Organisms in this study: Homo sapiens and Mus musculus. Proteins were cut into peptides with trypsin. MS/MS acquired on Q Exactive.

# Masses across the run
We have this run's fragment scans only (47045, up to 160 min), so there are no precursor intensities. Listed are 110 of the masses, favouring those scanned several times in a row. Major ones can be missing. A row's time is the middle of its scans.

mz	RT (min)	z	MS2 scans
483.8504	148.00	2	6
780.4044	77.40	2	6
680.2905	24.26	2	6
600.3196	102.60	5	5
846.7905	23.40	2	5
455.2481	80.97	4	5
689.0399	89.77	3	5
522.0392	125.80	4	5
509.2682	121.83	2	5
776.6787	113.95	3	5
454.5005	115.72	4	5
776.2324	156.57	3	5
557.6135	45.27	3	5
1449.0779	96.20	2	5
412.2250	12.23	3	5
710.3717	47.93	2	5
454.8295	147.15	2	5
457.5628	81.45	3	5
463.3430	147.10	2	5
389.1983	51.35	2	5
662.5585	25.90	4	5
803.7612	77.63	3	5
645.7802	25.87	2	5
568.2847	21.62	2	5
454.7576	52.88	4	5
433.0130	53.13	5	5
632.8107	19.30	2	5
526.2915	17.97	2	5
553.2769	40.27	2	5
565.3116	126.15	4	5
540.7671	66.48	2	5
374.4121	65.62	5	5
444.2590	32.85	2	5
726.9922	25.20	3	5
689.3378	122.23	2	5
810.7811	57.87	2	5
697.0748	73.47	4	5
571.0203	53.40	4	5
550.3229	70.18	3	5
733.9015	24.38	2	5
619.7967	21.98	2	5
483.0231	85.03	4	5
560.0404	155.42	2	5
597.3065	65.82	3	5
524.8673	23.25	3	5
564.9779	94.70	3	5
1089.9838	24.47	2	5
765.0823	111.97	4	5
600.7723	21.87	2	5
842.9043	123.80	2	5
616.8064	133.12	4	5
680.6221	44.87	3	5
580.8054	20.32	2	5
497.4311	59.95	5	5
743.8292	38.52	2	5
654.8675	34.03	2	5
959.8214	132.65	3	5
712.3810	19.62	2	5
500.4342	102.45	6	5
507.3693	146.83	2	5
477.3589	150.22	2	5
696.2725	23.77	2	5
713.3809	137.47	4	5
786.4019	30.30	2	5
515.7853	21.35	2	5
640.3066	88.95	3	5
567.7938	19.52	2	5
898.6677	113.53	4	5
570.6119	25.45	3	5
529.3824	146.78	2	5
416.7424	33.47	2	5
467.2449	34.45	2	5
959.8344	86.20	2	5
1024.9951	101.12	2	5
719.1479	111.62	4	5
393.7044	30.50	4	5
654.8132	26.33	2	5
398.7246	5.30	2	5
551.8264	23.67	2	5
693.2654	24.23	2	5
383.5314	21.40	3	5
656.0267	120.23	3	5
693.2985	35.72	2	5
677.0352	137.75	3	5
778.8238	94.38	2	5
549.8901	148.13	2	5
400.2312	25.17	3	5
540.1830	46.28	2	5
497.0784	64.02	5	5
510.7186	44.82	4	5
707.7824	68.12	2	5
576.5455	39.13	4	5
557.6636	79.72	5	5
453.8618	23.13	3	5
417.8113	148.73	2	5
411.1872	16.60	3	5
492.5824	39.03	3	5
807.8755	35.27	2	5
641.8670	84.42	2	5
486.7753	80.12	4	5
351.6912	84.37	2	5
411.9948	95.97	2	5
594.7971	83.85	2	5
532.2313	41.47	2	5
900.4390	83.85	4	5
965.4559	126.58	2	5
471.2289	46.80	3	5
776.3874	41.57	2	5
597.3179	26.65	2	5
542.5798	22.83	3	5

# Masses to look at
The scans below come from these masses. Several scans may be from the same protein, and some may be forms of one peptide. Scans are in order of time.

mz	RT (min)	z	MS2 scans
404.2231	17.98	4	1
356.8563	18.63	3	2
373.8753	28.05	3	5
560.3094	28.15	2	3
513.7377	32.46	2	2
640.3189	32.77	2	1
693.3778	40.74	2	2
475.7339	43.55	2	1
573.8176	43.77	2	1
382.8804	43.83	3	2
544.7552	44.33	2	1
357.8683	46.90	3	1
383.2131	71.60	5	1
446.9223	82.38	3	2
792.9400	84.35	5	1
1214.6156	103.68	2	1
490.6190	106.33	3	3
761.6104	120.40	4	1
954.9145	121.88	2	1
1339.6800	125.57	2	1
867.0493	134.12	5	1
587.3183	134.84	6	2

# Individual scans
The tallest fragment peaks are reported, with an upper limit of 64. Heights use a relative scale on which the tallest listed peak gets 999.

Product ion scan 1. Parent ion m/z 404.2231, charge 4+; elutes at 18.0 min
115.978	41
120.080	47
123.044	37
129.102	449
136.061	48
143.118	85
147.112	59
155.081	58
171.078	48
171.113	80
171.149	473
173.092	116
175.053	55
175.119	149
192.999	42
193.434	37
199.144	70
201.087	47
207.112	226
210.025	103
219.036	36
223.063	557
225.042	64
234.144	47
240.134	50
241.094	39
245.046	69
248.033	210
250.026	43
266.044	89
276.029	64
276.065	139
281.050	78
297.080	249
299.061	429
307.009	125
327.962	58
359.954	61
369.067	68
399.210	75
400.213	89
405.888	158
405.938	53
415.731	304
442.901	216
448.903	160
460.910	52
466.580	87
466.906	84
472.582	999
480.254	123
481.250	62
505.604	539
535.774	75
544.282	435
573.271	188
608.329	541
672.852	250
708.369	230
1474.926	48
What each peak is: 143.12 [int VA-CO]; 171.11 [int VA]; 171.15 [a2]; 173.09 [int AE-CO]; 175.12 [y1]; 199.14 [b2]; 201.09 [int AE]; 399.21 [int RNQ]; 405.89 [y9+++]; 415.73 [y6++]; 448.90 [y10+++]; 472.58 [y11+++]; 480.25 [y7++]; 505.60 [y12+++]; 535.77 [y8-NH3++]; 544.28 [y8++]; 608.33 [y9++]; 672.85 [y10++]; 708.37 [y11++]
Possible identities:
  VVAEKQEKRNQER [0.99]

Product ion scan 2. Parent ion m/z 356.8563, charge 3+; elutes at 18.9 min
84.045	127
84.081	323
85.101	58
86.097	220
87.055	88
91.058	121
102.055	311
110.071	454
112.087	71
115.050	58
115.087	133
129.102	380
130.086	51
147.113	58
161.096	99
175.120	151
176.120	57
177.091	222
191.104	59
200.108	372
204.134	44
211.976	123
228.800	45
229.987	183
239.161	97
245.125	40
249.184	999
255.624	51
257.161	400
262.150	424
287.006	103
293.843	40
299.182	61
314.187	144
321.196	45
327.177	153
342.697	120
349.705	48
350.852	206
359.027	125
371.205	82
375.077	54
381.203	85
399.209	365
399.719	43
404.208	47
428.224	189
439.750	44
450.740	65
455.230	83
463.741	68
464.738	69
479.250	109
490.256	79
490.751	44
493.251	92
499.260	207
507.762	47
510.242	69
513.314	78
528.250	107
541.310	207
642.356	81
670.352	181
What each peak is: 84.05 [imm E-H2O]; 86.10 [imm L/I]; 102.06 [imm E]; 110.07 [imm H]; 112.09 [imm R-NH3]; 115.09 [a2]; 175.12 [y1]; 191.10 [y3-H2O++]; 200.11 [y3++]; 245.13 [y2-NH3]; 255.62 [y4-H2O++]; 262.15 [y2]; 299.18 [b3]; 350.85 [parent-H2O+++]; 399.21 [y3]; 404.21 [b7++]; 428.22 [b4]; 455.23 [y7-NH3++]; 463.74 [y7++]; 490.26 [y8-H2O++]; 490.75 [y8-NH3++]; 499.26 [y8++]; 510.24 [y4-H2O]; 513.31 [a5]; 528.25 [y4]; 541.31 [b5]; 642.36 [a6]; 670.35 [b6]
Possible identities:
  AARELEHSR [0.99]

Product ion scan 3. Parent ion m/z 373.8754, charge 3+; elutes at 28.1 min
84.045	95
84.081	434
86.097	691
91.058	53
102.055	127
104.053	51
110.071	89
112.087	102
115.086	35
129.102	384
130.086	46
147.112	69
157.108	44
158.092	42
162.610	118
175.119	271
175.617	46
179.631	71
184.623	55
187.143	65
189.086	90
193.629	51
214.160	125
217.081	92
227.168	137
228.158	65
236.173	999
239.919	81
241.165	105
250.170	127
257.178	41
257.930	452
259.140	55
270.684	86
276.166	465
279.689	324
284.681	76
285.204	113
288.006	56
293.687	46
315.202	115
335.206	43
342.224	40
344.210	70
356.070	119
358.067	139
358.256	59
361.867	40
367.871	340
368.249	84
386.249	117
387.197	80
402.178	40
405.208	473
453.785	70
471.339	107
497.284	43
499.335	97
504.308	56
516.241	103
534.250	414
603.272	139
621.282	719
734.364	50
What each peak is: 84.05 [imm E-H2O]; 84.08 [imm K-NH3]; 86.10 [imm L/I]; 102.06 [imm E]; 112.09 [imm R-NH3]; 157.11 [y1-H2O]; 158.09 [y1-NH3]; 175.12 [y1]; 184.62 [b3-H2O++]; 189.09 [int SE-CO]; 193.63 [b3++]; 217.08 [int SE]; 241.17 [b4-H2O++]; 250.17 [b4++]; 259.14 [y2-NH3]; 276.17 [y2]; 284.68 [b5-H2O++]; 285.20 [b2]; 293.69 [b5++]; 358.26 [a3]; 367.87 [parent-H2O+++]; 386.25 [b3]; 387.20 [y3-H2O]; 405.21 [y3]; 471.34 [a4]; 499.34 [b4]; 516.24 [y4-H2O]; 534.25 [y4]; 603.27 [y5-H2O]; 621.28 [y5]; 734.36 [y6]
Possible identities:
  RKTLSEETR [0.99]

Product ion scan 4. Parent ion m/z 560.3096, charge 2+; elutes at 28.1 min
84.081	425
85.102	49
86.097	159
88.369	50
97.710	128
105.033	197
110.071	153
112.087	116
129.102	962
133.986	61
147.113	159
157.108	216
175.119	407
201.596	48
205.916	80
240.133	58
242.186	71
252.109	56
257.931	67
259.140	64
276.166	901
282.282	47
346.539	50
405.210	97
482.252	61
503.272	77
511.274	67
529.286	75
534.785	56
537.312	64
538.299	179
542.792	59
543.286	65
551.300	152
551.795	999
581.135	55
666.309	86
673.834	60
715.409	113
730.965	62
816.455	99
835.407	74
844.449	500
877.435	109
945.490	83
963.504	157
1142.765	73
The same neutral mass as scan 3, at another charge and at about the same time. The peaks in common include that scan's y1, y2 and y3.
What each peak is: 84.08 [imm K-NH3]; 86.10 [imm L/I]; 112.09 [imm R-NH3]; 157.11 [y1-H2O]; 175.12 [y1]; 259.14 [y2-NH3]; 276.17 [y2]; 405.21 [y3]; 482.25 [y8++]; 551.30 [parent-H2O++]; 551.80 [parent-NH3++]; 715.41 [b6]; 816.46 [a7]; 835.41 [y7]; 844.45 [b7]; 945.49 [b8]; 963.50 [y8]
Possible identities:
  RKTLSEETR [0.98]

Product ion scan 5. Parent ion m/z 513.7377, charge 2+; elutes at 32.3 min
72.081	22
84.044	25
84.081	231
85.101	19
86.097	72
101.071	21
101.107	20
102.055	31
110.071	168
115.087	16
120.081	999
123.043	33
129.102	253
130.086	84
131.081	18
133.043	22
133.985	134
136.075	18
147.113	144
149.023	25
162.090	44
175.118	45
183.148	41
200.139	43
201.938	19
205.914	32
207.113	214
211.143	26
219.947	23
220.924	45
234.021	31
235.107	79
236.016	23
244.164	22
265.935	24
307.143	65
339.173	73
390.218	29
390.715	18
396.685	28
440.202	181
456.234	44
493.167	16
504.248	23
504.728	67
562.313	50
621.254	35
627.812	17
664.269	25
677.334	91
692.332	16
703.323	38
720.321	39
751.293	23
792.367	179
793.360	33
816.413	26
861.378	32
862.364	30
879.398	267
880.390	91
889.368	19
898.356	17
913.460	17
What each peak is: 72.08 [imm V]; 84.08 [imm K-NH3]; 101.11 [imm K]; 120.08 [imm F]; 129.10 [y1-H2O]; 130.09 [y1-NH3]; 133.04 [imm C(cam)]; 147.11 [y1]; 207.11 [a2]; 235.11 [b2]; 307.14 [y2]; 339.17 [y5++]; 396.69 [y6++]; 440.20 [y7++]; 504.73 [parent-H2O++]; 562.31 [y4]; 621.25 [b5]; 677.33 [y5]; 692.33 [a6]; 720.32 [b6]; 792.37 [y6]; 861.38 [y7-H2O]; 879.40 [y7]
Possible identities:
  FSDDRVC(cam)K [0.99]

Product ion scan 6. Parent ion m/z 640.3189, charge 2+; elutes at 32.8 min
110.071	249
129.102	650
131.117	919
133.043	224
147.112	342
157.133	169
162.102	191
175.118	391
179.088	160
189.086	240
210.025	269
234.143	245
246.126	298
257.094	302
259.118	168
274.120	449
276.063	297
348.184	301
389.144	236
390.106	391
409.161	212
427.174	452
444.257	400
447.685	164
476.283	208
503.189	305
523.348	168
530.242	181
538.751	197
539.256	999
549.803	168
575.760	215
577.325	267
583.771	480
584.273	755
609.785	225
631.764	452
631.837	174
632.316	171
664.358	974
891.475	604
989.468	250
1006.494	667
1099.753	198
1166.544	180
What each peak is: 129.10 [y1-H2O]; 133.04 [imm C(cam)]; 147.11 [y1]; 234.14 [y2]; 246.13 [a2]; 274.12 [b2]; 348.18 [y3]; 389.14 [b3]; 390.11 [int C(cam)DN]; 476.28 [y4]; 503.19 [b4]; 577.33 [y5]; 583.77 [y10++]; 664.36 [y6]; 891.48 [y8]; 989.47 [y9-NH3]; 1006.49 [y9]; 1166.54 [y10]
Possible identities:
  LC(cam)DNLSTKNSK [0.99]

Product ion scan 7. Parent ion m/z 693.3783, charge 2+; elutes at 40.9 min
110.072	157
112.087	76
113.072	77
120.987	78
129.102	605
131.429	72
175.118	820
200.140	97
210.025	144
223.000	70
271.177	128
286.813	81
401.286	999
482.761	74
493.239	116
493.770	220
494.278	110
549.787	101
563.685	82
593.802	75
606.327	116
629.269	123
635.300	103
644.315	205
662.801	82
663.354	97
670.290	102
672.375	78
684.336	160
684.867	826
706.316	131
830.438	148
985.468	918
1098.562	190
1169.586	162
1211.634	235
What each peak is: 112.09 [imm R-NH3]; 175.12 [y1]; 200.14 [b2]; 271.18 [b3]; 401.29 [y3]; 493.24 [b9++]; 493.77 [y8++]; 549.79 [b10++]; 593.80 [y10++]; 606.33 [b11++]; 684.87 [parent-NH3++]; 830.44 [y7]; 985.47 [b9]; 1098.56 [b10]; 1169.59 [y10-NH3]; 1211.63 [b11]
Possible identities:
  AKAERENADIIR [0.99]

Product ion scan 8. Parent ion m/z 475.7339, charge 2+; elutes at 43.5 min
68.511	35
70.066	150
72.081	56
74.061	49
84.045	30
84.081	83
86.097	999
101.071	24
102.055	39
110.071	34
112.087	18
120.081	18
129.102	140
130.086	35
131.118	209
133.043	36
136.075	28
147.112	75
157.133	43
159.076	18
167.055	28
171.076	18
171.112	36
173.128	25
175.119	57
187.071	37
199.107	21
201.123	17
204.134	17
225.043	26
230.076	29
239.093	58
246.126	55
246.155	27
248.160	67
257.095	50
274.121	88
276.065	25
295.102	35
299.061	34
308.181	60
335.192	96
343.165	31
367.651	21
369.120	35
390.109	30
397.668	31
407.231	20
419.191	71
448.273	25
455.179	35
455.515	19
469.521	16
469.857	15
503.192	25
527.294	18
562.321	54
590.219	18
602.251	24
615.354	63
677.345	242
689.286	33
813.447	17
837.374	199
Relative to scan 6, this peptide measures about 329.17 Da lighter. The peaks in common include scan 6's b2, b4 and y1. Moved by the same mass, divided by the ion's charge: that scan's y5 to 248.16 (y2 here), y6 to 335.19 (y3 here), y10 to 837.37 (y7 here), y10++ to 419.19 (y7++ here).
What each peak is: 74.06 [imm T]; 84.08 [imm K-NH3]; 86.10 [imm L/I]; 129.10 [y1-H2O]; 130.09 [y1-NH3]; 133.04 [imm C(cam)]; 147.11 [y1]; 173.13 [int LS-CO]; 201.12 [int LS]; 230.08 [int DN]; 246.13 [a2]; 248.16 [y2]; 274.12 [b2]; 276.07 [int C(cam)D]; 335.19 [y3]; 390.11 [int C(cam)DN]; 419.19 [y7++]; 448.27 [y4]; 503.19 [b4]; 562.32 [y5]; 677.35 [y6]; 837.37 [y7]
Possible identities:
  LC(cam)DNLSTK [0.99]

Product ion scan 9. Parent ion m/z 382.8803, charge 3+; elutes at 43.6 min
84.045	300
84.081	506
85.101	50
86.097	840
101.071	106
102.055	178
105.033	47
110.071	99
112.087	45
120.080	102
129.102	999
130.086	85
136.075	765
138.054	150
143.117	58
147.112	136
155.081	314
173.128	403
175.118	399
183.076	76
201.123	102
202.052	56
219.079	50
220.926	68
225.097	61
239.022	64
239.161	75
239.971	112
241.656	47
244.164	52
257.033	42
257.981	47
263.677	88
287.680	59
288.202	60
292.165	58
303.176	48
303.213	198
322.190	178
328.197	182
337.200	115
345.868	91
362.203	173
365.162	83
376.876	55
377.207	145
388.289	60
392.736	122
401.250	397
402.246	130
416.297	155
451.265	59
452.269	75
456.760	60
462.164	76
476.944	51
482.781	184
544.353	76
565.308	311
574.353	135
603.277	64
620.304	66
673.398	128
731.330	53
What each peak is: 84.05 [a1]; 84.08 [imm K-NH3]; 86.10 [imm L/I]; 101.07 [imm Q]; 102.06 [imm E]; 112.09 [imm R-NH3]; 136.08 [imm Y]; 155.08 [a2]; 175.12 [y1]; 183.08 [b2]; 292.17 [int YK]; 303.21 [y2]; 322.19 [y7+++]; 328.20 [y5-H2O++]; 337.20 [y5++]; 345.87 [y8+++]; 376.88 [parent-H2O+++]; 377.21 [parent-NH3+++]; 392.74 [y6-NH3++]; 401.25 [y6++]; 416.30 [y3]; 482.78 [y7++]; 544.35 [y4]; 603.28 [b5]; 673.40 [y5]; 731.33 [b6]
Possible identities:
  (pyro)-QAYKEQIKR [0.99]

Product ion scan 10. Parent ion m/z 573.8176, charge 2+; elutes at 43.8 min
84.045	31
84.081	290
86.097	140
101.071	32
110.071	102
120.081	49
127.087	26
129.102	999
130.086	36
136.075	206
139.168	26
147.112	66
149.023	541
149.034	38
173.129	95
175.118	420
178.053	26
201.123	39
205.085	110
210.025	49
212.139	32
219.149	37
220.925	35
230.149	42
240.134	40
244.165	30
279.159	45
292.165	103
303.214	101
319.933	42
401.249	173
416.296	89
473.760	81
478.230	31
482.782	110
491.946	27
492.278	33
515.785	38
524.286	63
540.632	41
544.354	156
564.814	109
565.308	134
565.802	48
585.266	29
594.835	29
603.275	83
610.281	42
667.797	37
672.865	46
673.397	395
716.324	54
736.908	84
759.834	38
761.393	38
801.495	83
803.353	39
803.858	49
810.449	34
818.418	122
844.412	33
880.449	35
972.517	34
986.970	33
Same neutral mass as scan 9, in a different charge state and at about the same time. The peaks in common include that scan's b5, y1, y2, y3, y4, y5, y6++ and y7++.
What each peak is: 84.05 [a1]; 84.08 [imm K-NH3]; 86.10 [imm L/I]; 101.07 [imm Q]; 136.08 [imm Y]; 175.12 [y1]; 303.21 [y2]; 401.25 [y6++]; 416.30 [y3]; 482.78 [y7++]; 544.35 [y4]; 564.81 [parent-H2O++]; 565.31 [parent-NH3++]; 585.27 [b5-H2O]; 603.28 [b5]; 673.40 [y5]; 801.50 [y6]; 844.41 [b7]; 972.52 [b8]
Possible identities:
  (pyro)-QAYKEQIKR [0.99]

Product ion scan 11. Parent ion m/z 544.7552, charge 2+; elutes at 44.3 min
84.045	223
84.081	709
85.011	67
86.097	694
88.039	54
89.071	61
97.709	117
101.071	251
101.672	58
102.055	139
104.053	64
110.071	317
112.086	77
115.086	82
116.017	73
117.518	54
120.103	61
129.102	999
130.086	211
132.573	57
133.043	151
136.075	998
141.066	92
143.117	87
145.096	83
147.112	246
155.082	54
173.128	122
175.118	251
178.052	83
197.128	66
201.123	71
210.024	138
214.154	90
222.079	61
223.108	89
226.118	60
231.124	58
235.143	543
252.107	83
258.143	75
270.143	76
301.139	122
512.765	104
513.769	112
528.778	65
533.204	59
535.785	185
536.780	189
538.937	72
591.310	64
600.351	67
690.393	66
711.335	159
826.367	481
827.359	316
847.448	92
What each peak is: none made
Possible identities: not identified

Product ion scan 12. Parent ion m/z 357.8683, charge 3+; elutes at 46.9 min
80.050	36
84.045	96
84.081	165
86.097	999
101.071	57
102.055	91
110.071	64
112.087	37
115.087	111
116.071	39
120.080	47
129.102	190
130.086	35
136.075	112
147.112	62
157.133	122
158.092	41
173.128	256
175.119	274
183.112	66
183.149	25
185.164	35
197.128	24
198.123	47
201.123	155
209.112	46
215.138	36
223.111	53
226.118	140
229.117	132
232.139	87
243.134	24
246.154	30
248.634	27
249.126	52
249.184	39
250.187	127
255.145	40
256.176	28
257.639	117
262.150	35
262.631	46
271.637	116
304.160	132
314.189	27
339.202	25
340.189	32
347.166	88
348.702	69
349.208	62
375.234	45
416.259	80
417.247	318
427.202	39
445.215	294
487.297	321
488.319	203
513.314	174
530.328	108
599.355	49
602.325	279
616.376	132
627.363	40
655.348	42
What each peak is: 84.05 [imm E-H2O]; 86.10 [imm L/I]; 102.06 [imm E]; 112.09 [imm R-NH3]; 158.09 [y1-NH3]; 175.12 [y1]; 223.11 [b4++]; 262.63 [b5-H2O++]; 271.64 [b5++]; 304.16 [y2]; 348.70 [y6-H2O++]; 417.25 [y3]; 427.20 [b4-H2O]; 445.22 [b4]; 530.33 [y4]; 655.35 [b6]
Possible identities:
  SRNSPLLER [0.99]

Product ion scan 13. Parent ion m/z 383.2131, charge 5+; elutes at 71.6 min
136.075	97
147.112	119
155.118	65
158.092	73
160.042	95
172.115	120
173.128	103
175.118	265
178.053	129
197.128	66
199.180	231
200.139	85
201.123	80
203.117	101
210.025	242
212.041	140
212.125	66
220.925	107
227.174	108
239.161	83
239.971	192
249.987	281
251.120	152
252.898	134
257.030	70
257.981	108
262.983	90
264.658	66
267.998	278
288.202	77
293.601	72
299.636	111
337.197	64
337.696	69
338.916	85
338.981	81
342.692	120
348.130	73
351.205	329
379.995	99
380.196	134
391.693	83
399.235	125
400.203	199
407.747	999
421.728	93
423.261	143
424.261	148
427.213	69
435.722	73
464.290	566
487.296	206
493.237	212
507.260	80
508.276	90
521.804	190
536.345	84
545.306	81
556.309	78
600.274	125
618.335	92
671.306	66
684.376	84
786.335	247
Relative to scan 7, the neutral mass is about 526.29 Da heavier. Recurring here: scan 7's b2, b9++ and y1.
What each peak is: 158.09 [y1-NH3]; 175.12 [y1]; 199.18 [int II-CO]; 200.14 [b2]; 227.17 [int II]; 288.20 [y2]; 342.69 [y5-NH3++]; 351.21 [y5++]; 391.69 [b7-NH3++]; 399.24 [y3-NH3]; 400.20 [b7++]; 407.75 [y6++]; 427.21 [b8-NH3++]; 435.72 [b8++]; 464.29 [y7++]; 493.24 [b9++]; 521.80 [y8++]; 545.31 [y4]; 684.38 [b12++]
Possible identities:
  AKAERENADIIREQIR [0.99]

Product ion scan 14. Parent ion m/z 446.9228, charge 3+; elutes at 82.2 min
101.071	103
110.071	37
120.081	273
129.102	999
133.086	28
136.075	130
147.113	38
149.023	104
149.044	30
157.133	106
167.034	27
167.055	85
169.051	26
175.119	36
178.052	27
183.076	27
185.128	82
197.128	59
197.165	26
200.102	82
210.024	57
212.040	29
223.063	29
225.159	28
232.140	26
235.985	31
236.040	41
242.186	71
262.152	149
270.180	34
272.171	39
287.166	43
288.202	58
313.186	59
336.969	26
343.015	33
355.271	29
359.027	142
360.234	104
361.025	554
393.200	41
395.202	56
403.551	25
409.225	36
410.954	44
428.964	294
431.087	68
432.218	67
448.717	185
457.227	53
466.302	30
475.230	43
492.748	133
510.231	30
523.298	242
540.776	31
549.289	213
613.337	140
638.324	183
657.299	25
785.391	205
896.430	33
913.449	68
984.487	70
What each peak is: 101.07 [imm Q]; 120.08 [imm F]; 129.10 [y1-H2O]; 136.08 [imm Y]; 147.11 [y1]; 225.16 [b2-NH3]; 242.19 [b2]; 262.15 [y4++]; 313.19 [int LAQ]; 355.27 [b3]; 360.23 [y3]; 393.20 [y6++]; 409.23 [y10+++]; 448.72 [y7-NH3++]; 457.23 [y7++]; 492.75 [y8++]; 523.30 [y4]; 540.78 [y9-NH3++]; 549.29 [y9++]; 613.34 [y10++]; 638.32 [y5]; 785.39 [y6]; 896.43 [y7-NH3]; 913.45 [y7]; 984.49 [y8]
Possible identities:
  LKLAQFDYGRK [0.99]

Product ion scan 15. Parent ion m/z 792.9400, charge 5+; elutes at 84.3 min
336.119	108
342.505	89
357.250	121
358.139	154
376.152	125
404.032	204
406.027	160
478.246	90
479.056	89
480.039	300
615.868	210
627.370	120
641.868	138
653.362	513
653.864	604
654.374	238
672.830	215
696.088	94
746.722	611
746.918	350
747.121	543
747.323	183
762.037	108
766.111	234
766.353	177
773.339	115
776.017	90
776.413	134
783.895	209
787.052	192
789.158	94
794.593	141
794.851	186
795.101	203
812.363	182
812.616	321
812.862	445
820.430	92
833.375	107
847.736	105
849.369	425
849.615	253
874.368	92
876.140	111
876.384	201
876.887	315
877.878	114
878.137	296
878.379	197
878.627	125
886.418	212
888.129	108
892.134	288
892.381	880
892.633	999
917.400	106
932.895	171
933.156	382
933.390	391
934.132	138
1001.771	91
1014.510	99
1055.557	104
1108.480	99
What each peak is: none made
Possible identities: no confident match

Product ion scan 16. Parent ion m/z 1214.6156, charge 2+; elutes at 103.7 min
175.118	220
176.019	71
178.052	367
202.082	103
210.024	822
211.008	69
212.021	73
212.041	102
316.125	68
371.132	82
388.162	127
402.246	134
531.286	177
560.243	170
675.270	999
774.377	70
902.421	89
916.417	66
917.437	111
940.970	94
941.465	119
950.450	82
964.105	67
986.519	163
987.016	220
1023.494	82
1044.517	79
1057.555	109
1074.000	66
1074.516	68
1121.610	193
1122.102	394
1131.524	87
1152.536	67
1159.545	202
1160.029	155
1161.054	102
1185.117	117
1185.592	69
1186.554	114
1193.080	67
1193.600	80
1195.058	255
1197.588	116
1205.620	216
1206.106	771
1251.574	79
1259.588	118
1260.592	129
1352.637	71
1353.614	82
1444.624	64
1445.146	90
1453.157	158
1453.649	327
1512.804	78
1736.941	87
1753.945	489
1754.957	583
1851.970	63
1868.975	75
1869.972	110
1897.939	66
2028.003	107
What each peak is: 175.12 [y1]; 402.25 [y3]; 531.29 [y4]; 560.24 [b4]; 675.27 [b5]; 774.38 [y6]; 916.42 [b7]; 940.97 [b15-NH3++]; 941.47 [b15-NH3++ iso1]; 1044.52 [b8]; 1205.62 [parent-H2O++]; 1206.11 [parent-NH3++]; 1512.80 [y12]; 1736.94 [y14-NH3]; 1753.95 [y14]; 1754.96 [y14 iso1]; 1851.97 [y15-NH3]; 1868.98 [y15]; 1869.97 [y15 iso1]; 1897.94 [b15]
Possible identities:
  (pyro)-QRYEDQLKQQQLLNEENLR [0.90]

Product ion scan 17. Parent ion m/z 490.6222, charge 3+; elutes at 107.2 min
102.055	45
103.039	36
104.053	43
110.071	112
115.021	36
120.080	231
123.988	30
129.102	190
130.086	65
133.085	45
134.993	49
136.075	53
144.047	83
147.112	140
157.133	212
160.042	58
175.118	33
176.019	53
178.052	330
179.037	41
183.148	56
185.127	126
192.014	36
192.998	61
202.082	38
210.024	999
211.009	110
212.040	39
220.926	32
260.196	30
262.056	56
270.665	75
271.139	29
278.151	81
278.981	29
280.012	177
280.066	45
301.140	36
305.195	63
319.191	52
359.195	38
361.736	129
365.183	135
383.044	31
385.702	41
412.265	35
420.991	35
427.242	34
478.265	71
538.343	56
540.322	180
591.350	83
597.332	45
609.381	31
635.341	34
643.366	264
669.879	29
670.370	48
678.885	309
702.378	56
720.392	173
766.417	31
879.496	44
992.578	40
What each peak is: 102.06 [imm E]; 104.05 [imm M]; 129.10 [y1-H2O]; 130.09 [y1-NH3]; 147.11 [y1]; 157.13 [a2]; 185.13 [b2]; 270.67 [b5++]; 278.15 [y2]; 319.19 [b6++]; 365.18 [y3]; 412.27 [b4]; 427.24 [int AARQ]; 478.27 [y4]; 540.32 [b5]; 591.35 [y5]; 643.37 [y11++]; 669.88 [y12-H2O++]; 670.37 [y12-NH3++]; 678.89 [y12++]; 702.38 [y6-H2O]; 720.39 [y6]; 879.50 [b8]; 992.58 [b9]
Possible identities:
  LAARQPIELLSMK [0.99]

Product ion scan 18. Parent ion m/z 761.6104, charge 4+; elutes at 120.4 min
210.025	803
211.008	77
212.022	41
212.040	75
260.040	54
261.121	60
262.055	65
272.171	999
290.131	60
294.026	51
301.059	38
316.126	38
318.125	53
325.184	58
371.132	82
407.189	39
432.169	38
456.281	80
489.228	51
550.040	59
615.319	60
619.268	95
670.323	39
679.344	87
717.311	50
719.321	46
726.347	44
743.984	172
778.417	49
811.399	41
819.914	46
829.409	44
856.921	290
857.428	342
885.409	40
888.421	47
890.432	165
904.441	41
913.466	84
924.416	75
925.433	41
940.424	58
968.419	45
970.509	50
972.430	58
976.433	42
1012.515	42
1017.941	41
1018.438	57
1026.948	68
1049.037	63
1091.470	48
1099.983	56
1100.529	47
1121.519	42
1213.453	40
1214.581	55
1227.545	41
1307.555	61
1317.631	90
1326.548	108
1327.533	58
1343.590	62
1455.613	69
What each peak is: none made
Possible identities: no reliable match

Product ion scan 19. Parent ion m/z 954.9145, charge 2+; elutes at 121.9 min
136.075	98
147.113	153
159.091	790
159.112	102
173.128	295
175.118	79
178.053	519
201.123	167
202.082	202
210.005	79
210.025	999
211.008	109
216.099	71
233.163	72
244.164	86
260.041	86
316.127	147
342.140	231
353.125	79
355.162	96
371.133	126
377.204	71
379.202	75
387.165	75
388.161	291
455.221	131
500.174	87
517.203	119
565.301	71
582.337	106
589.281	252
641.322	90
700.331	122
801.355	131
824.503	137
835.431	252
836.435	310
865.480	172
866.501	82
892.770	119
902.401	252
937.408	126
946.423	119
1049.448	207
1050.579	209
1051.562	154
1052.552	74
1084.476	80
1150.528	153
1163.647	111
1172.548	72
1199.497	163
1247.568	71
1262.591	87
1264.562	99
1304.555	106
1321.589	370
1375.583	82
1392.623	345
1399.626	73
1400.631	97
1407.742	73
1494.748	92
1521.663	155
What each peak is: none made
Possible identities: unknown

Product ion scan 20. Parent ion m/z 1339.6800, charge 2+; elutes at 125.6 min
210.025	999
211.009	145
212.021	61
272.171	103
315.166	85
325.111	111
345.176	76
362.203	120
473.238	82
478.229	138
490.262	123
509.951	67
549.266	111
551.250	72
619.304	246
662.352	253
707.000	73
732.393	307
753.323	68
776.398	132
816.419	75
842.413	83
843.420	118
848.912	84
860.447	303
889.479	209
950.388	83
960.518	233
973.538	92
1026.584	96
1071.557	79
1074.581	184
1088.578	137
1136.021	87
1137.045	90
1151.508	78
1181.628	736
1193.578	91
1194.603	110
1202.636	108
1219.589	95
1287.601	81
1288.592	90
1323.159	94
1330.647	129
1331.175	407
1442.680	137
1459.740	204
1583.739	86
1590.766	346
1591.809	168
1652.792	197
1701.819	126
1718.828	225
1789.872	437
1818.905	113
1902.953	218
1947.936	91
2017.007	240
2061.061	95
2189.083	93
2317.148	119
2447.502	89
What each peak is: 315.17 [int AKD]; 345.18 [y3-NH3]; 362.20 [y3]; 473.24 [y4-NH3]; 478.23 [b4]; 490.26 [y4]; 549.27 [b5]; 619.30 [y5]; 662.35 [b6]; 732.39 [y6]; 776.40 [b7]; 843.42 [y7-NH3]; 860.45 [y7]; 889.48 [b8]; 960.52 [b9]; 973.54 [y8]; 1071.56 [b10-NH3]; 1074.58 [y9]; 1088.58 [b10]; 1202.64 [y10]; 1331.18 [parent-NH3++]; 1459.74 [y12]; 1590.77 [y13]; 1701.82 [y14-NH3]; 1718.83 [y14]; 1789.87 [y15]; 1818.91 [b16]; 1902.95 [y16]; 2017.01 [y17]; 2189.08 [b19]; 2317.15 [b20]
Possible identities:
  YAKDALNLAQMQEQTLQLEQQSK [0.99]

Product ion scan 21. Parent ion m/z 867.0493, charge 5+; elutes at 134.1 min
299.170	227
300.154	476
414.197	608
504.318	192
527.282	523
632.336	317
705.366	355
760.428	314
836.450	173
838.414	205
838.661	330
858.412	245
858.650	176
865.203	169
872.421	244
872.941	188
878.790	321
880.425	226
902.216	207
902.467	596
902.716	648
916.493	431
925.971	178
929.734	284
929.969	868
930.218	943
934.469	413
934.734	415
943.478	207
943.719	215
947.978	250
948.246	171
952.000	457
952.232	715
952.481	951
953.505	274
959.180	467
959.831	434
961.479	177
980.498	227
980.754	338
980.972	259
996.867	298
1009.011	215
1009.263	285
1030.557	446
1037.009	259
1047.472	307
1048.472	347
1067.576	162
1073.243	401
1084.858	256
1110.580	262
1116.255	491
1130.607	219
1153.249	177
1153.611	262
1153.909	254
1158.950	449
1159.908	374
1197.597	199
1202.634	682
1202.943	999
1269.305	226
What each peak is: 299.17 [int ALN]; 300.15 [b3]; 414.20 [b4]; 527.28 [b5]; 632.34 [y5]; 760.43 [y6]; 878.79 [y22+++]; 916.49 [y23+++]; 952.00 [y16-H2O++]; 952.48 [y16-NH3++]; 959.18 [y24+++]; 996.87 [y25+++]; 1030.56 [y26+++]; 1073.24 [y27+++]; 1116.26 [y28+++]; 1130.61 [y9]; 1158.95 [y29+++]; 1197.60 [b21-NH3++]; 1202.63 [y30+++]
Possible identities:
  DALNLAQMQEQTLQLEQQSKLKEYEAAVEQLKSEQIR [0.90]

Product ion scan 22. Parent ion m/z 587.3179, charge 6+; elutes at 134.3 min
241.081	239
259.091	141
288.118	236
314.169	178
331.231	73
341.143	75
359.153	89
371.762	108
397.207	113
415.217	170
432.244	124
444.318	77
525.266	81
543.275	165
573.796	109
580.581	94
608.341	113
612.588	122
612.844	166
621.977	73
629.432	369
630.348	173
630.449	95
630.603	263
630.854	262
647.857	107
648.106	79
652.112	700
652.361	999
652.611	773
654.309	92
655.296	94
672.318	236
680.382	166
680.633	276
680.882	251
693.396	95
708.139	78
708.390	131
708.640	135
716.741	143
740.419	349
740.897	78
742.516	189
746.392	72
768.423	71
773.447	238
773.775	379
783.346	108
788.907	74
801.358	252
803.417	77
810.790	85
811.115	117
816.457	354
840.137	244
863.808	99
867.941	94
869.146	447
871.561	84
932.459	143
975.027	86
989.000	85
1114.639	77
What each peak is: 288.12 [int SAE]; 314.17 [b3]; 331.23 [y3]; 341.14 [int ETQ-H2O]; 359.15 [int ETQ]; 371.76 [y7++]; 397.21 [b4-H2O]; 415.22 [b4]; 444.32 [y4]; 525.27 [b5-H2O]; 543.28 [b5]; 629.43 [y6]; 654.31 [b6-H2O]; 655.30 [b6-NH3]; 672.32 [b6]; 716.74 [y19+++]; 740.42 [y20+++]; 742.52 [y7]; 773.45 [y21+++]; 773.78 [y21+++ iso1]; 783.35 [b7-H2O]; 801.36 [b7]; 816.46 [y22+++]; 840.14 [y23+++]; 869.15 [y24+++]; 871.56 [y8]; 1114.64 [y10]
Possible identities:
  LAETQEEISAEVAAKAERVHELNEEIGKLLAK [0.99]

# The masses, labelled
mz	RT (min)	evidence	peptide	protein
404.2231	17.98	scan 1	VVAEKQEKRNQER	LUC7L2
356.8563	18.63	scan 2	AARELEHSR	ATAD3A (or a close relative)
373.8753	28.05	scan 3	RKTLSEETR	ATAD3A (or a close relative)
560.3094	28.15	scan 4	RKTLSEETR	ATAD3A (or a close relative)
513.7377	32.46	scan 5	FSDDRVC(cam)K	LUC7L2
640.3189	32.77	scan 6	LC(cam)DNLSTKNSK	GC of Bos taurus, a contaminant
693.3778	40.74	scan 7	AKAERENADIIR	ATAD3A (or a close relative)
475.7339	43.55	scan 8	LC(cam)DNLSTK	GC of Bos taurus, a contaminant
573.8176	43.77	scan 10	(pyro)-QAYKEQIKR	ZNF326
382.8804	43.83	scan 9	(pyro)-QAYKEQIKR	ZNF326
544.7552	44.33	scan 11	unknown	-
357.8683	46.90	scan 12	SRNSPLLER	MARK2
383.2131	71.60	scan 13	AKAERENADIIREQIR	ATAD3A (or a close relative)
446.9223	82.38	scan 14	LKLAQFDYGRK	ATAD3A (or a close relative)
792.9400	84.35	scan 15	unknown	-
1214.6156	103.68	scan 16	(pyro)-QRYEDQLKQQQLLNEENLR	ATAD3A (or a close relative)
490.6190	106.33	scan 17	LAARQPIELLSMK	BCAS2
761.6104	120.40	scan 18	unknown	-
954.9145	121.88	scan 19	unknown	-
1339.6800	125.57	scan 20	YAKDALNLAQMQEQTLQLEQQSK	ATAD3A
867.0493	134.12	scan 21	DALNLAQMQEQTLQLEQQSKLKEYEAAVEQLKSEQIR	ATAD3A
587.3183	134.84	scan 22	LAETQEEISAEVAAKAERVHELNEEIGKLLAK	LUC7L2

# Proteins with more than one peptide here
- Scans 1, 5 and 22: 3 peptides of Putative RNA-binding protein Luc7-like 2 (LUC7L2, Q9Y383). These scans cover residues 30-37, 108-139 and 231-243 of its 392 residues.
- Scans 2, 3, 4, 7, 13, 14, 16, 20 and 21: 8 peptides of ATPase family AAA domain-containing protein 3A (ATAD3A, Q9NVI7). These scans cover residues 61-109, 116-124, 139-157, 197-212 and 504-514 of its 586 residues. 6 of the peptides could also come from a close relative.
- Scans 6 and 8: 2 peptides of Vitamin D-binding protein (GC, Q3MHN5, Bos taurus), a common contaminant. These scans cover residues 284-294 of its 474 residues.